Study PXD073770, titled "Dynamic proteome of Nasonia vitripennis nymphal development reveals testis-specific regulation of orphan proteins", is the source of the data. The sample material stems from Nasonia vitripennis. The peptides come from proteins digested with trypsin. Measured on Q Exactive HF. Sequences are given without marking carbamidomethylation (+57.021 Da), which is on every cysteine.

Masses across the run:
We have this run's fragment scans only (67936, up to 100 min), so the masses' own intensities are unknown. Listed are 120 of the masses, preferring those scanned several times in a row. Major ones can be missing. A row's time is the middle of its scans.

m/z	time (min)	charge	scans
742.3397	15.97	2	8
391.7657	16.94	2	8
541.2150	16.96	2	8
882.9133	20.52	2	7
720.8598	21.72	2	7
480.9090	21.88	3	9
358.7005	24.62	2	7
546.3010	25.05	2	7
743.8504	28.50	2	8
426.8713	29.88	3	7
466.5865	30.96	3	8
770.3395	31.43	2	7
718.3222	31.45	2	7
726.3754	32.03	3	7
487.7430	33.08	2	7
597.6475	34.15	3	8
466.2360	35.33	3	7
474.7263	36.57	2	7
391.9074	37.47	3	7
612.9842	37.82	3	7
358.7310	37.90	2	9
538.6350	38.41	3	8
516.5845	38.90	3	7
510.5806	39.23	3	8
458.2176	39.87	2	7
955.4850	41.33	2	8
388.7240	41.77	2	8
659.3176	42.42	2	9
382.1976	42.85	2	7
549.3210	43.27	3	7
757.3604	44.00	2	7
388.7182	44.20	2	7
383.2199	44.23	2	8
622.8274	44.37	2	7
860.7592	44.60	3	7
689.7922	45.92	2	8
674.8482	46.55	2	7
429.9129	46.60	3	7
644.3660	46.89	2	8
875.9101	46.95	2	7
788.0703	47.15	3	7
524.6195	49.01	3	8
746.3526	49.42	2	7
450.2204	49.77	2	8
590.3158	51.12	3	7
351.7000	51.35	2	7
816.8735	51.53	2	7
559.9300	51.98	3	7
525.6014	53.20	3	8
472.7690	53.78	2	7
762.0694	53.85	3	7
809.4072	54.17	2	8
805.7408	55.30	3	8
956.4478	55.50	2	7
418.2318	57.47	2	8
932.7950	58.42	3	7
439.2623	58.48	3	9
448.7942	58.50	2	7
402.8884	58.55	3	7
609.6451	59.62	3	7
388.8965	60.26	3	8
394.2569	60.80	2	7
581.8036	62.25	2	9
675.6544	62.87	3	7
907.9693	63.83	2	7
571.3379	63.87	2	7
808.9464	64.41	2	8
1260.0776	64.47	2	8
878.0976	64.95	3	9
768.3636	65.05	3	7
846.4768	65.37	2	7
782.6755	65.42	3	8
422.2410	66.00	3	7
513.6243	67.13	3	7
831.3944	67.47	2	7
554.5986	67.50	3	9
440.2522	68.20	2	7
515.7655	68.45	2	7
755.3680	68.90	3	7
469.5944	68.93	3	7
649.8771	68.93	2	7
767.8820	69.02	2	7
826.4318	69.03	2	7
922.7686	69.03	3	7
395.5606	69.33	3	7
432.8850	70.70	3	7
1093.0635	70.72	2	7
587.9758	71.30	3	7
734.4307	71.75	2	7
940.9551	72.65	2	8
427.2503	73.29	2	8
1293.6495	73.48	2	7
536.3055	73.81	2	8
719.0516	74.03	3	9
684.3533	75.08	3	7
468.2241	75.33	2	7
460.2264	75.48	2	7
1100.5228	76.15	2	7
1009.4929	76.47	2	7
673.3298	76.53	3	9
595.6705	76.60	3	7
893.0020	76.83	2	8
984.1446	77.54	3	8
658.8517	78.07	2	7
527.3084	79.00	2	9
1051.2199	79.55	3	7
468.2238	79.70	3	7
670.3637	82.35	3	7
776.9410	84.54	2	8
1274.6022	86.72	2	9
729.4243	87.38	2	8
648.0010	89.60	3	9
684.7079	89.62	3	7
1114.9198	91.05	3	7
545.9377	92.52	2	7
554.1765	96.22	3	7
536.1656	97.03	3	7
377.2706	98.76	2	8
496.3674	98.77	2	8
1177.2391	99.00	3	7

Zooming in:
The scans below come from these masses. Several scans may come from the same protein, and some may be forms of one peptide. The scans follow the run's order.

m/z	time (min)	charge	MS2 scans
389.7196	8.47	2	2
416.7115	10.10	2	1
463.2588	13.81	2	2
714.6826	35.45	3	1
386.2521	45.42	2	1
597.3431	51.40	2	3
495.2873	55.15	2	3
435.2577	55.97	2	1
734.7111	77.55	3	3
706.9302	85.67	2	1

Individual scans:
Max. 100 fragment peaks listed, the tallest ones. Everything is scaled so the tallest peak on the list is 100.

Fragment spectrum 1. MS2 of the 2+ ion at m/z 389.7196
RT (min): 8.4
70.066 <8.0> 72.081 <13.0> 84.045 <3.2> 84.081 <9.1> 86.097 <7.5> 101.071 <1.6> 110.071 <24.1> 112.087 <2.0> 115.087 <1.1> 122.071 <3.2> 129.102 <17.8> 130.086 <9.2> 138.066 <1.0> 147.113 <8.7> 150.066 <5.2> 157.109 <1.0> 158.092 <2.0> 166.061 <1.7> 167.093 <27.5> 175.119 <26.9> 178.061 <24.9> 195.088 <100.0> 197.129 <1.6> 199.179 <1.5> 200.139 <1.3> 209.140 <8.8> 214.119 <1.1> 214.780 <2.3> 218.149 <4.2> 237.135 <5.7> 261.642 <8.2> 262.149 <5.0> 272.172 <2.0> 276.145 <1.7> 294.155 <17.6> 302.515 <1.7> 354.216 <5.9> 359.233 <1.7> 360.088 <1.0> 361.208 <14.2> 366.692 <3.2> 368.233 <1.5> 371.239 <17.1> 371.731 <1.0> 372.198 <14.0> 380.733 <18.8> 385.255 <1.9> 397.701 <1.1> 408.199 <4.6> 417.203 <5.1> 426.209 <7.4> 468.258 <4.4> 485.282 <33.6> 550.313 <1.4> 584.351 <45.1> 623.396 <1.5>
Labelled peaks: [(175.12, "y1 +R"), (371.24, "y3 +PV"), (485.28, "y4 +N"), (584.35, "y5 +V"), (361.21, "y6^2 +H"), (195.09, "b2 +GH"), (294.16, "b3 +V"), (408.20, "b4 +N"), (157.11, "y1-H2O"), (158.09, "y1-NH3"), (354.22, "y3-NH3"), (468.26, "y4-NH3"), (276.15, "b3-H2O"), (167.09, "a2"), (197.13, "int. PV"), (209.14, "int. HV-CO"), (214.12, "int. VN"), (237.14, "int. HV"), (70.07, "immonium P"), (72.08, "immonium V"), (110.07, "immonium H"), (112.09, "immonium R-NH3")]
Sequences that fit:
* GHVNPVR	99%
From: 40S ribosomal protein S26 (A0A7M7G8W5)

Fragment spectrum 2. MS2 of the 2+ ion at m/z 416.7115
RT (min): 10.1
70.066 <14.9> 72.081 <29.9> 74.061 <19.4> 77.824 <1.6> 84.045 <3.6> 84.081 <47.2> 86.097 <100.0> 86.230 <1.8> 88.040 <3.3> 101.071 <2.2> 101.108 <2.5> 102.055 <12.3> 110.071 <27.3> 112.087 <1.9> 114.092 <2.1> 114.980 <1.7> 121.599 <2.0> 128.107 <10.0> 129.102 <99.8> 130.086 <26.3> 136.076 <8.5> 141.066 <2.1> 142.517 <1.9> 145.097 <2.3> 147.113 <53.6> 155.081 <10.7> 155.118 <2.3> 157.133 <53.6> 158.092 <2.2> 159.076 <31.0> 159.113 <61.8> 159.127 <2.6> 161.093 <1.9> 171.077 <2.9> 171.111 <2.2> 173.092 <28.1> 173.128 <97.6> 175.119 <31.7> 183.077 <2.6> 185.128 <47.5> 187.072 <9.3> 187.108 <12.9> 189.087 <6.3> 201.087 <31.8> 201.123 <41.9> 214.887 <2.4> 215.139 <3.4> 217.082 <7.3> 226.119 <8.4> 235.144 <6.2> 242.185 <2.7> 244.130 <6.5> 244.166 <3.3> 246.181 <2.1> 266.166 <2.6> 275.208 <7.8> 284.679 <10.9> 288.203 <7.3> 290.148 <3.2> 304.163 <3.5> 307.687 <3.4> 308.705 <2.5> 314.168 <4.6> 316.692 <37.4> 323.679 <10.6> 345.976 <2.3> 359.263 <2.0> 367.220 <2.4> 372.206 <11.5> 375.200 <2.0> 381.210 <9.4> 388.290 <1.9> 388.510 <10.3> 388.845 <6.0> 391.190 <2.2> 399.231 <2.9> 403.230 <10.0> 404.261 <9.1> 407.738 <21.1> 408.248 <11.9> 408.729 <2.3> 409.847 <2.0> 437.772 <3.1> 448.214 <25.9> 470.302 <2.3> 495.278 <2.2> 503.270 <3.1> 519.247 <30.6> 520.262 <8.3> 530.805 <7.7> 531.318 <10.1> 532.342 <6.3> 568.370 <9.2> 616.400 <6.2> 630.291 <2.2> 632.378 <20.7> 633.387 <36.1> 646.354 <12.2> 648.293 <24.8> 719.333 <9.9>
Labelled peaks: [(175.12, "y1 +R"), (304.16, "y2 +E"), (391.19, "y3 +S"), (448.21, "y4 +G"), (519.25, "y5 +A"), (648.29, "y6 +E"), (719.33, "y7 +A"), (185.13, "b2 +LA"), (314.17, "b3 +E"), (158.09, "y1-NH3"), (630.29, "y6-H2O"), (157.13, "a2"), (84.05, "immonium E-H2O"), (86.10, "immonium L/I"), (102.06, "immonium E"), (112.09, "immonium R-NH3")]
Sequences that fit:
* LAEAGSER	99%
From: Serpin domain-containing protein (A0A7M7R2F4)

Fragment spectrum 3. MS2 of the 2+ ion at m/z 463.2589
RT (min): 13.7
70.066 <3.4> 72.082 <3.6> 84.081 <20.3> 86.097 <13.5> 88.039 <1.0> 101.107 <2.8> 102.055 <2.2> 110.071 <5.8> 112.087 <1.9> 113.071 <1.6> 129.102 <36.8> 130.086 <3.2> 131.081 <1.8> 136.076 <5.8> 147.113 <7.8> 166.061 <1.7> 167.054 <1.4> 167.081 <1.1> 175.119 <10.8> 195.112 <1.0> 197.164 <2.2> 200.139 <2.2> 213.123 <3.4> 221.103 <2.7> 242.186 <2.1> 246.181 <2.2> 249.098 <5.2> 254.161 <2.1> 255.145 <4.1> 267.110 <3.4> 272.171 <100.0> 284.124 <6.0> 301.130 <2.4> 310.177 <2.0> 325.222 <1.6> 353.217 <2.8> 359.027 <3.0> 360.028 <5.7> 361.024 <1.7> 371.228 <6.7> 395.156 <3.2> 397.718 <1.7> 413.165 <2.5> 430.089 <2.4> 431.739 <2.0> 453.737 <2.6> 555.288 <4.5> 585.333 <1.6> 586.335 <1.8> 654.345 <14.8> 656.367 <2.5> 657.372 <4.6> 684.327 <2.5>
Labelled peaks: [(175.12, "y1 +R"), (272.17, "y2 +P"), (555.29, "y5 +PAD"), (684.33, "y6 +E"), (242.19, "b2 +KI"), (371.23, "b3 +E"), (654.35, "b6 +PAD"), (254.16, "y2-H2O"), (255.15, "y2-NH3"), (353.22, "b3-H2O"), (101.11, "a1"), (284.12, "int. PAD"), (413.17, "int. EPAD"), (70.07, "immonium P"), (84.08, "immonium K-NH3"), (86.10, "immonium L/I"), (88.04, "immonium D"), (102.06, "immonium E"), (112.09, "immonium R-NH3")]
Sequences that fit:
* KIEPADPR	98%
From: Tetratricopeptide SHNi-TPR domain-containing protein (100121842, A0A7M7GFB5)

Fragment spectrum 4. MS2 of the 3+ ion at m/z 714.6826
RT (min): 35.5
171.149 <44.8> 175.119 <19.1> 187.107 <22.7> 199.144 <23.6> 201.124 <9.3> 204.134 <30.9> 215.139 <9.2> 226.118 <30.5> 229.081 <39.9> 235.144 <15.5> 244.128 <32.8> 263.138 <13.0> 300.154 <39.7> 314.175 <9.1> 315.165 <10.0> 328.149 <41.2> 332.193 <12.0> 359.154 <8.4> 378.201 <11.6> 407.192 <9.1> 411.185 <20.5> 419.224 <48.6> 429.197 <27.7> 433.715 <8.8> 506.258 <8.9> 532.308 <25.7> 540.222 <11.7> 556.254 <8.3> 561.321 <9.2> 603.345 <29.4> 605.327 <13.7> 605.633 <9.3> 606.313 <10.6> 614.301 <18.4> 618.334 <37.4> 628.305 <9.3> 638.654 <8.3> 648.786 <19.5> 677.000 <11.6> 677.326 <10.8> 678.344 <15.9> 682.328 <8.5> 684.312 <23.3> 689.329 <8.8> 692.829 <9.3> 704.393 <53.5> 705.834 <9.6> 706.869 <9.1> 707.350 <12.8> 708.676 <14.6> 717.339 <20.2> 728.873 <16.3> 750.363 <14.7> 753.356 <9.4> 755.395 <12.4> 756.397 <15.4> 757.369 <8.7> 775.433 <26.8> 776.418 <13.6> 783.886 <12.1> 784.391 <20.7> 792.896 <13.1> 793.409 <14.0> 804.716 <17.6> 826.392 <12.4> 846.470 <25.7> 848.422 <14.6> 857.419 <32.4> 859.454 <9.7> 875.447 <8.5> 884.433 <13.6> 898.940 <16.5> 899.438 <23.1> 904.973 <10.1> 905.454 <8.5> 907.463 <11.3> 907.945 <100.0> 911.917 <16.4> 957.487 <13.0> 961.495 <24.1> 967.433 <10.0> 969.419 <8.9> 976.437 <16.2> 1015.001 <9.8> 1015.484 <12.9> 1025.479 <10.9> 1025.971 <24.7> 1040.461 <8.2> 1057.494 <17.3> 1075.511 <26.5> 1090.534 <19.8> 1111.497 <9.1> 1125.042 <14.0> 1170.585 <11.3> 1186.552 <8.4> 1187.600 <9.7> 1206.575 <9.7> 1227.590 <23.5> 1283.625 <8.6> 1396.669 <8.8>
Labelled peaks: [(204.13, "y2 +GK"), (332.19, "y3 +Q"), (419.22, "y4 +S"), (532.31, "y5 +I"), (603.35, "y6 +A"), (704.39, "y7 +T"), (775.43, "y8 +A"), (846.47, "y9 +A"), (961.50, "y10 +D"), (1090.53, "y11 +E"), (1227.59, "y12 +H"), (614.30, "y12^2"), (678.34, "y13^2 +K"), (728.87, "y14^2 +T"), (792.90, "y15^2 +Q"), (857.42, "y16^2 +E"), (907.95, "y17^2 +T"), (605.63, "y17^3"), (957.49, "y18^2 +V"), (638.65, "y18^3"), (1015.00, "y19^2 +D"), (677.00, "y19^3"), (229.08, "b2 +(+42.01)-AD"), (328.15, "b3 +V"), (429.20, "b4 +T"), (648.79, "b11^2"), (684.31, "b12^2 +A"), (187.11, "y2-NH3"), (315.17, "y3-NH3"), (784.39, "y15-NH3^2"), (848.42, "y16-H2O^2"), (898.94, "y17-H2O^2"), (899.44, "y17-NH3^2"), (411.19, "b4-H2O"), (540.22, "b5-H2O"), (300.15, "a3"), (708.68, "prec-H2O^3"), (201.12, "int. VT"), (226.12, "int. AAT-H2O"), (244.13, "int. AAT"), (359.15, "int. TEQ")]
Sequences that fit:
* (+42.01)-ADVTEQTKHEDAATAISQGK	99%
From: Tetratricopeptide SHNi-TPR domain-containing protein (100121842, A0A7M7GFB5)

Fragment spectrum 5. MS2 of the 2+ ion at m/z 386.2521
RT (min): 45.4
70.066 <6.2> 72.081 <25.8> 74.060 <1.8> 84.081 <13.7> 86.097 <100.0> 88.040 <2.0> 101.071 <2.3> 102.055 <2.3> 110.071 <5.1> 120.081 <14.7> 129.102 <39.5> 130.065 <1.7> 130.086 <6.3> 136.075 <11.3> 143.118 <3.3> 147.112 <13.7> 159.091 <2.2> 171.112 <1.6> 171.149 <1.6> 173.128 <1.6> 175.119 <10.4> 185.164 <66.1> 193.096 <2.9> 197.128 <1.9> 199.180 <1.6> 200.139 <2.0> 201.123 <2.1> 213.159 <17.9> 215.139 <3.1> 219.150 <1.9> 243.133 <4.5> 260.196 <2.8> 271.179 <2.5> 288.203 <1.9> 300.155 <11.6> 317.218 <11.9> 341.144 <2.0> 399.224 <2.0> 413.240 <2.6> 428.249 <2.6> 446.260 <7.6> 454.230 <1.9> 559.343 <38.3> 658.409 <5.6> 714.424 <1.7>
Labelled peaks: [(147.11, "y1 +K"), (260.20, "y2 +I"), (317.22, "y3 +G"), (446.26, "y4 +E"), (559.34, "y5 +I"), (658.41, "y6 +V"), (213.16, "b2 +LV"), (129.10, "y1-H2O"), (130.09, "y1-NH3"), (428.25, "y4-H2O"), (185.16, "a2"), (143.12, "int. GI-CO"), (171.11, "int. GI"), (215.14, "int. IE-CO"), (243.13, "int. IE"), (300.16, "int. IEG"), (399.22, "int. VIEG"), (413.24, "int. IEGI"), (72.08, "immonium V"), (84.08, "immonium K-NH3"), (86.10, "immonium L/I"), (102.06, "immonium E")]
Sequences that fit:
* LVIEGIK	95%
From: Tetratricopeptide SHNi-TPR domain-containing protein (100121842, A0A7M7GFB5)

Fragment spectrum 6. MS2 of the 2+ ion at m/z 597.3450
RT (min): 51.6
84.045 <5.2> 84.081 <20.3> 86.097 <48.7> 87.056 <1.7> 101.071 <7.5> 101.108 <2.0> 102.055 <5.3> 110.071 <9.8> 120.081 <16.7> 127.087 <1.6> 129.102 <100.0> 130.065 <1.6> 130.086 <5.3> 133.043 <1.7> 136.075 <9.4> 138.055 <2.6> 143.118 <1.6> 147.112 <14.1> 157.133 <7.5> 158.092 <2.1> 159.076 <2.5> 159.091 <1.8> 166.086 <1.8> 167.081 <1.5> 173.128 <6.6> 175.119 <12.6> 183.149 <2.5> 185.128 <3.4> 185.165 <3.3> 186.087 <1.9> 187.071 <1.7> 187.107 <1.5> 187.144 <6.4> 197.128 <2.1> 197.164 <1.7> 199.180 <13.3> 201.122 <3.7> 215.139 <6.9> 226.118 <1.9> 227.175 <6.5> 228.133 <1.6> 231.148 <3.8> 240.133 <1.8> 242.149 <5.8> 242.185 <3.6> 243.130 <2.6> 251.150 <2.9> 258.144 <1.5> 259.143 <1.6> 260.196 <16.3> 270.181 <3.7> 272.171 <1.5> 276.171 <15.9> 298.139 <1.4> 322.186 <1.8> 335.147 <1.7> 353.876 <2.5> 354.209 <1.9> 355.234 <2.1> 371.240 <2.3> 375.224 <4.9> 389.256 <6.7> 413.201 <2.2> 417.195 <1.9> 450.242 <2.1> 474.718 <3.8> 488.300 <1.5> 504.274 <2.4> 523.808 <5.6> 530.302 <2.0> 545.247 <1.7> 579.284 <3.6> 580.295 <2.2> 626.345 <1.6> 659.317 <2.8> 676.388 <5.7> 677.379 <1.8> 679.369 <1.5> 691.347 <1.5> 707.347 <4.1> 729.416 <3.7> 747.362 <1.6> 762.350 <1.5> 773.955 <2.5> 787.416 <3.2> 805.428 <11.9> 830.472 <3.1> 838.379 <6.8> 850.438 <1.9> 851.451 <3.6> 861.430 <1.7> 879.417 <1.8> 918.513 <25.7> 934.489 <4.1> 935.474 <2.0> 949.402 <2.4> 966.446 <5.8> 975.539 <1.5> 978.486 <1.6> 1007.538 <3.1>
Labelled peaks: [(147.11, "y1 +K"), (260.20, "y2 +L"), (375.22, "y3 +D"), (676.39, "y6 +STI"), (805.43, "y7 +E"), (918.51, "y8 +I"), (523.81, "y9^2 +K"), (276.17, "b2 +FK"), (389.26, "b3 +I"), (934.49, "b8"), (129.10, "y1-H2O"), (130.09, "y1-NH3"), (242.19, "y2-H2O"), (787.42, "y7-H2O"), (259.14, "b2-NH3"), (371.24, "b3-H2O"), (417.20, "int. STID"), (84.05, "immonium E-H2O"), (84.08, "immonium K-NH3"), (86.10, "immonium L/I"), (101.11, "immonium K"), (102.06, "immonium E"), (120.08, "immonium F")]
Sequences that fit:
* FKIESTIDLK	99%
From: Serpin domain-containing protein (A0A7M7R2F4)
Apparently also in the isolation window: LLQMQEQFR, 2+, precursor 596.81. Ions: y1 175.12, b2 227.18, y2 322.19, b3 355.23, y3 450.24, y4 579.28, y5 707.35, y7 966.45

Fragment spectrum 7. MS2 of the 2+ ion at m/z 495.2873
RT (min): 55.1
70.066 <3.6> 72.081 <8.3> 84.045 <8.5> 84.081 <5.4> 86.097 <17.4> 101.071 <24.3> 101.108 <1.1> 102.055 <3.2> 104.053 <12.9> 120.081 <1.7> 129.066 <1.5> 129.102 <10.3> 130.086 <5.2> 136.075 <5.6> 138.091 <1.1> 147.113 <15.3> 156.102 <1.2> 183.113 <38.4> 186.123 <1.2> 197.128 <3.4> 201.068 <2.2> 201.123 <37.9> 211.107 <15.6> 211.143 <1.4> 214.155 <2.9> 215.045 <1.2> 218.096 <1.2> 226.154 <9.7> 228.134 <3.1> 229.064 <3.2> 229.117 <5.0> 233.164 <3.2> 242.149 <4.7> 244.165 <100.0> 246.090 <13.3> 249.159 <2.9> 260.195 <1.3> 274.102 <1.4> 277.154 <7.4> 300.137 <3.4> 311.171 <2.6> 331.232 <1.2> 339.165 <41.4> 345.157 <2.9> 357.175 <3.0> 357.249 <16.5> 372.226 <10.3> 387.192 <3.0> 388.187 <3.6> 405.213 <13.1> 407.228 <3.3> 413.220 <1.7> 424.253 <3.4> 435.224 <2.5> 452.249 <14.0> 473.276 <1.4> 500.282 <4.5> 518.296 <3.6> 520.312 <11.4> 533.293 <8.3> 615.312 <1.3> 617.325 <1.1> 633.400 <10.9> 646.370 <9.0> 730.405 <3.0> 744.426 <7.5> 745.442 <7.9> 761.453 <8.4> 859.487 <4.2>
Labelled peaks: [(147.11, "y1 +K"), (244.17, "y2 +P"), (357.25, "y3 +I"), (520.31, "y4 +Y"), (633.40, "y5 +L"), (761.45, "y6 +Q"), (229.12, "b2 +EV"), (357.18, "b3 +Q"), (129.10, "y1-H2O"), (130.09, "y1-NH3"), (226.15, "y2-H2O"), (744.43, "y6-NH3"), (211.11, "b2-H2O"), (339.17, "b3-H2O"), (452.25, "b4-H2O"), (615.31, "b5-H2O"), (102.06, "a1"), (201.12, "a2"), (211.14, "int. IP"), (214.16, "int. QL-CO"), (228.13, "int. VQ"), (242.15, "int. QL"), (249.16, "int. LY-CO"), (277.15, "int. LY"), (405.21, "int. QLY"), (518.30, "int. QLYI"), (70.07, "immonium P"), (72.08, "immonium V"), (84.05, "immonium E-H2O"), (84.08, "immonium K-NH3"), (86.10, "immonium L/I"), (101.07, "immonium Q"), (101.11, "immonium K"), (136.08, "immonium Y")]
Sequences that fit:
* EVQLYIPK	99%
From: Serpin domain-containing protein (A0A7M7R2F4)

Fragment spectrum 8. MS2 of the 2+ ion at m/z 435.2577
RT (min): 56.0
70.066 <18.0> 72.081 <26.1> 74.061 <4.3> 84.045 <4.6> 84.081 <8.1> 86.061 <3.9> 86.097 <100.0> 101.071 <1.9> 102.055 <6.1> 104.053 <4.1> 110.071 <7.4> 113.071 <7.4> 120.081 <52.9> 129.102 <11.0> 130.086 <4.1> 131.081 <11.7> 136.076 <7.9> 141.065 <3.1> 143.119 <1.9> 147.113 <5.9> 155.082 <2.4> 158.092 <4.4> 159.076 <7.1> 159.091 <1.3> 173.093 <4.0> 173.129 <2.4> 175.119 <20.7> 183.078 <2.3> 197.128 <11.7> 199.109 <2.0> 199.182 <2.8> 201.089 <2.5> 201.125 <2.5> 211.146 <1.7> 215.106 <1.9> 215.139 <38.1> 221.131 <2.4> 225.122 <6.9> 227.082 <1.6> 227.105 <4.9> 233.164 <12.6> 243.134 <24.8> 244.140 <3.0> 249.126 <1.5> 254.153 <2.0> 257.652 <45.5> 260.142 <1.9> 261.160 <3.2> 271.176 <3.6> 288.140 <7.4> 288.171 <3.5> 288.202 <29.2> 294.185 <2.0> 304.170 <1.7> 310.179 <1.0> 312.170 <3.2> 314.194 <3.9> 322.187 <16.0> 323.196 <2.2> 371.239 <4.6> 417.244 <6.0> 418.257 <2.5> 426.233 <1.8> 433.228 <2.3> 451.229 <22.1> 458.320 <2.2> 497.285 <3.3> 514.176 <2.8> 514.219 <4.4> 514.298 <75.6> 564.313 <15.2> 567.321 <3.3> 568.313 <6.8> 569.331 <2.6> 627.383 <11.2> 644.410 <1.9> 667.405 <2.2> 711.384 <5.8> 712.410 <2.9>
Labelled peaks: [(175.12, "y1 +R"), (288.20, "y2 +I"), (417.24, "y3 +E"), (514.30, "y4 +P"), (257.65, "y4^2"), (627.38, "y5 +L"), (314.19, "y5^2"), (243.13, "b2 +EL"), (158.09, "y1-NH3"), (271.18, "y2-NH3"), (225.12, "b2-H2O"), (102.06, "a1"), (215.14, "a2"), (70.07, "immonium P"), (84.05, "immonium E-H2O"), (86.10, "immonium L/I")]
Sequences that fit:
* ELLPEIR	98%
From: Tetratricopeptide SHNi-TPR domain-containing protein (100121842, A0A7M7GFB5)

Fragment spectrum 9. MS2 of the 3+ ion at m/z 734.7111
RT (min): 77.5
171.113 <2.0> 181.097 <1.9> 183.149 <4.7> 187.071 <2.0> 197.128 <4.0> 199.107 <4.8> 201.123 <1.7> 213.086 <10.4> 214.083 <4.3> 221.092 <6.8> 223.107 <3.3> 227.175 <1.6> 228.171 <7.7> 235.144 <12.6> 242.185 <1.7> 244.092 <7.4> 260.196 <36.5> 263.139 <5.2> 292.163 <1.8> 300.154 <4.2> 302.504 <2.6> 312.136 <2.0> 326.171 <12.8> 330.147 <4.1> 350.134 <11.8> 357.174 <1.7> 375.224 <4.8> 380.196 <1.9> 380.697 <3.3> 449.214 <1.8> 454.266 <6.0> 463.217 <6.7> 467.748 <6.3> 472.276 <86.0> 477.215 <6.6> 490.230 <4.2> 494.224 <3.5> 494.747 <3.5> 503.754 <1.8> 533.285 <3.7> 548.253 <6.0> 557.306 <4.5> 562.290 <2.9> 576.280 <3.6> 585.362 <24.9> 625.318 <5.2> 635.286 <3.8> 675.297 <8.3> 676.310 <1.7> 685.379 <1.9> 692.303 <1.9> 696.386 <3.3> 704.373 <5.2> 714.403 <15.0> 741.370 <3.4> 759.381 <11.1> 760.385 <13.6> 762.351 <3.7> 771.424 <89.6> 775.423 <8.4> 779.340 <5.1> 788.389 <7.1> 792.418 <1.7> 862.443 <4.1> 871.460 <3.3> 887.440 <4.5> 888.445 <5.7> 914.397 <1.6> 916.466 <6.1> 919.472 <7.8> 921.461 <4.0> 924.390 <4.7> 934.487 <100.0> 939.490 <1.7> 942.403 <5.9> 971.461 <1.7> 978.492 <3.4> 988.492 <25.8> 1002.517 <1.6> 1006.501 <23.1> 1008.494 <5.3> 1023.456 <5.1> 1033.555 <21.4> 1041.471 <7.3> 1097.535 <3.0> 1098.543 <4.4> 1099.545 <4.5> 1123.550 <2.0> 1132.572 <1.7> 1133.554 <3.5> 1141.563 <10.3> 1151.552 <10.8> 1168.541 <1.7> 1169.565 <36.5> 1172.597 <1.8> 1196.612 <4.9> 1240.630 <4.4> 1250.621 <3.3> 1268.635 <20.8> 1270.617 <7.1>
Labelled peaks: [(260.20, "y2 +LK"), (375.22, "y3 +D"), (472.28, "y4 +P"), (585.36, "y5 +L"), (714.40, "y6 +E"), (771.42, "y7 +G"), (934.49, "y8 +Y"), (467.75, "y8^2"), (1033.56, "y9 +V"), (1196.61, "y10 +Y"), (228.17, "b2 +KV"), (557.31, "b5 +PTM"), (704.37, "b6 +F"), (775.42, "b7 +A"), (862.44, "b8 +S"), (919.47, "b9 +G"), (1006.50, "b10 +S"), (503.75, "b10^2"), (1169.57, "b11 +Y"), (1268.64, "b12 +V"), (242.19, "y2-H2O"), (454.27, "y4-H2O"), (696.39, "y6-H2O"), (988.49, "b10-H2O"), (494.75, "b10-H2O^2"), (1151.55, "b11-H2O"), (576.28, "b11-H2O^2"), (1250.62, "b12-H2O"), (1141.56, "a11"), (1240.63, "a12"), (171.11, "int. PT-CO"), (181.10, "int. PT-H2O"), (187.07, "int. GE"), (197.13, "int. VP"), (199.11, "int. PT"), (213.09, "int. PD"), (221.09, "int. YG"), (235.14, "int. YV-CO"), (263.14, "int. YV"), (300.15, "int. GEL"), (312.14, "int. PTM-H2O"), (326.17, "int. LPD"), (330.15, "int. PTM"), (350.13, "int. YGE"), (463.22, "int. YGEL"), (477.22, "int. PTMF"), (548.25, "int. PTMFA"), (635.29, "int. PTMFAS")]
Sequences that fit:
* KVPTMFASGSYVYGELPDLK	99%
From: Serpin domain-containing protein (A0A7M7R2F4)

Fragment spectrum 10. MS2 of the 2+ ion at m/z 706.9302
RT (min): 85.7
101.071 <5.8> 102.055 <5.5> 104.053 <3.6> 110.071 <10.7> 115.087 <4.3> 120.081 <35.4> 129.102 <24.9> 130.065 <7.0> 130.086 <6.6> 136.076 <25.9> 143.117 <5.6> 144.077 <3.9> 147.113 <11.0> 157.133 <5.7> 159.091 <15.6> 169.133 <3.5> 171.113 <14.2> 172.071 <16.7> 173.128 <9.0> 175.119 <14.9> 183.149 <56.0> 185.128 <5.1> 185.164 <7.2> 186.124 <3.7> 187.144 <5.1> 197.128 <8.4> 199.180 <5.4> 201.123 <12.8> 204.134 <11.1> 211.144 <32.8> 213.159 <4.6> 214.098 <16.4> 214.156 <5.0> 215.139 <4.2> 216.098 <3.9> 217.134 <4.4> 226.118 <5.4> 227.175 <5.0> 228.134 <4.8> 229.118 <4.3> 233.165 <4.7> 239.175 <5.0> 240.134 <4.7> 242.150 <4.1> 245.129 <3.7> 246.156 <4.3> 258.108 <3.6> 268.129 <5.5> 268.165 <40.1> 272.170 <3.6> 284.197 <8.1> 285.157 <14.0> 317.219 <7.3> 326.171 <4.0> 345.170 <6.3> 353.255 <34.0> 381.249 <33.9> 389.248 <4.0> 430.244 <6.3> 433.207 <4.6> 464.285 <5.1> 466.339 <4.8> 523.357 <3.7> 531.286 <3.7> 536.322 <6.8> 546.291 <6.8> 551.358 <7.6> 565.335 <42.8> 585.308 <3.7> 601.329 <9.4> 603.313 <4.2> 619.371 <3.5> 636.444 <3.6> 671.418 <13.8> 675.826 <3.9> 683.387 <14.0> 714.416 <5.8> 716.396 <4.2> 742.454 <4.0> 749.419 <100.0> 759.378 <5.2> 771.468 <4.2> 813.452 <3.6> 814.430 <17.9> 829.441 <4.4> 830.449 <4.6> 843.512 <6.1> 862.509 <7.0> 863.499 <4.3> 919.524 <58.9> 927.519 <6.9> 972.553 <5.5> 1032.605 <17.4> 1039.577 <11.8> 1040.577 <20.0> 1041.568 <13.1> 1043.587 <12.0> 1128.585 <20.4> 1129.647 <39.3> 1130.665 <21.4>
Labelled peaks: [(147.11, "y1 +K"), (204.13, "y2 +G"), (317.22, "y3 +L"), (464.29, "y4 +F"), (565.34, "y5 +T"), (749.42, "y7 +PS"), (862.51, "y8 +L"), (919.52, "y9 +G"), (1032.61, "y10 +L"), (171.11, "b2 +LG"), (284.20, "b3 +L"), (381.25, "b4 +P"), (551.36, "b6 +LG"), (129.10, "y1-H2O"), (130.09, "y1-NH3"), (186.12, "y2-H2O"), (143.12, "a2"), (353.26, "a4"), (523.36, "a6"), (268.17, "int. GLP"), (433.21, "int. PSTF"), (546.29, "int. PSTFL"), (603.31, "int. PSTFLG"), (120.08, "immonium F")]
Sequences that fit:
* LGLPLGLPSTFLGK	99%
From: Arrestin C-terminal-like domain-containing protein (A0A7M7LM84)

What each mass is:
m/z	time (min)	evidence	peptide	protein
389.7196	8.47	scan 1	GHVNPVR	40S ribosomal protein S26 (A0A7M7G8W5)
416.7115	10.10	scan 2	LAEAGSER	Serpin domain-containing protein (A0A7M7R2F4)
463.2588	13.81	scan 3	KIEPADPR	Tetratricopeptide SHNi-TPR domain-containing protein (A0A7M7GFB5)
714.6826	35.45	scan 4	(+42.01)-ADVTEQTKHEDAATAISQGK	Tetratricopeptide SHNi-TPR domain-containing protein (A0A7M7GFB5)
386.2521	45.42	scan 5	LVIEGIK	Tetratricopeptide SHNi-TPR domain-containing protein (A0A7M7GFB5)
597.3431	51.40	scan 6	FKIESTIDLK	Serpin domain-containing protein (A0A7M7R2F4)
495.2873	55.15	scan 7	EVQLYIPK	Serpin domain-containing protein (A0A7M7R2F4)
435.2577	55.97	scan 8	ELLPEIR	Tetratricopeptide SHNi-TPR domain-containing protein (A0A7M7GFB5)
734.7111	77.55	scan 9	KVPTMFASGSYVYGELPDLK	Serpin domain-containing protein (A0A7M7R2F4)
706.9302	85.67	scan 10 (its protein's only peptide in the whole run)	LGLPLGLPSTFLGK	Arrestin C-terminal-like domain-containing protein (A0A7M7LM84) (rests on one peptide)

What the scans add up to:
- Scans 2, 6, 7 and 9: 4 peptides of Serpin domain-containing protein (A0A7M7R2F4). These scans cover residues 219-238 and 279-304 of its 405 residues.
- Scans 3, 4, 5 and 8: 4 peptides of Tetratricopeptide SHNi-TPR domain-containing protein (100121842, A0A7M7GFB5). These scans cover residues 2-21, 268-275, 340-346 and 362-368 of its 441 residues.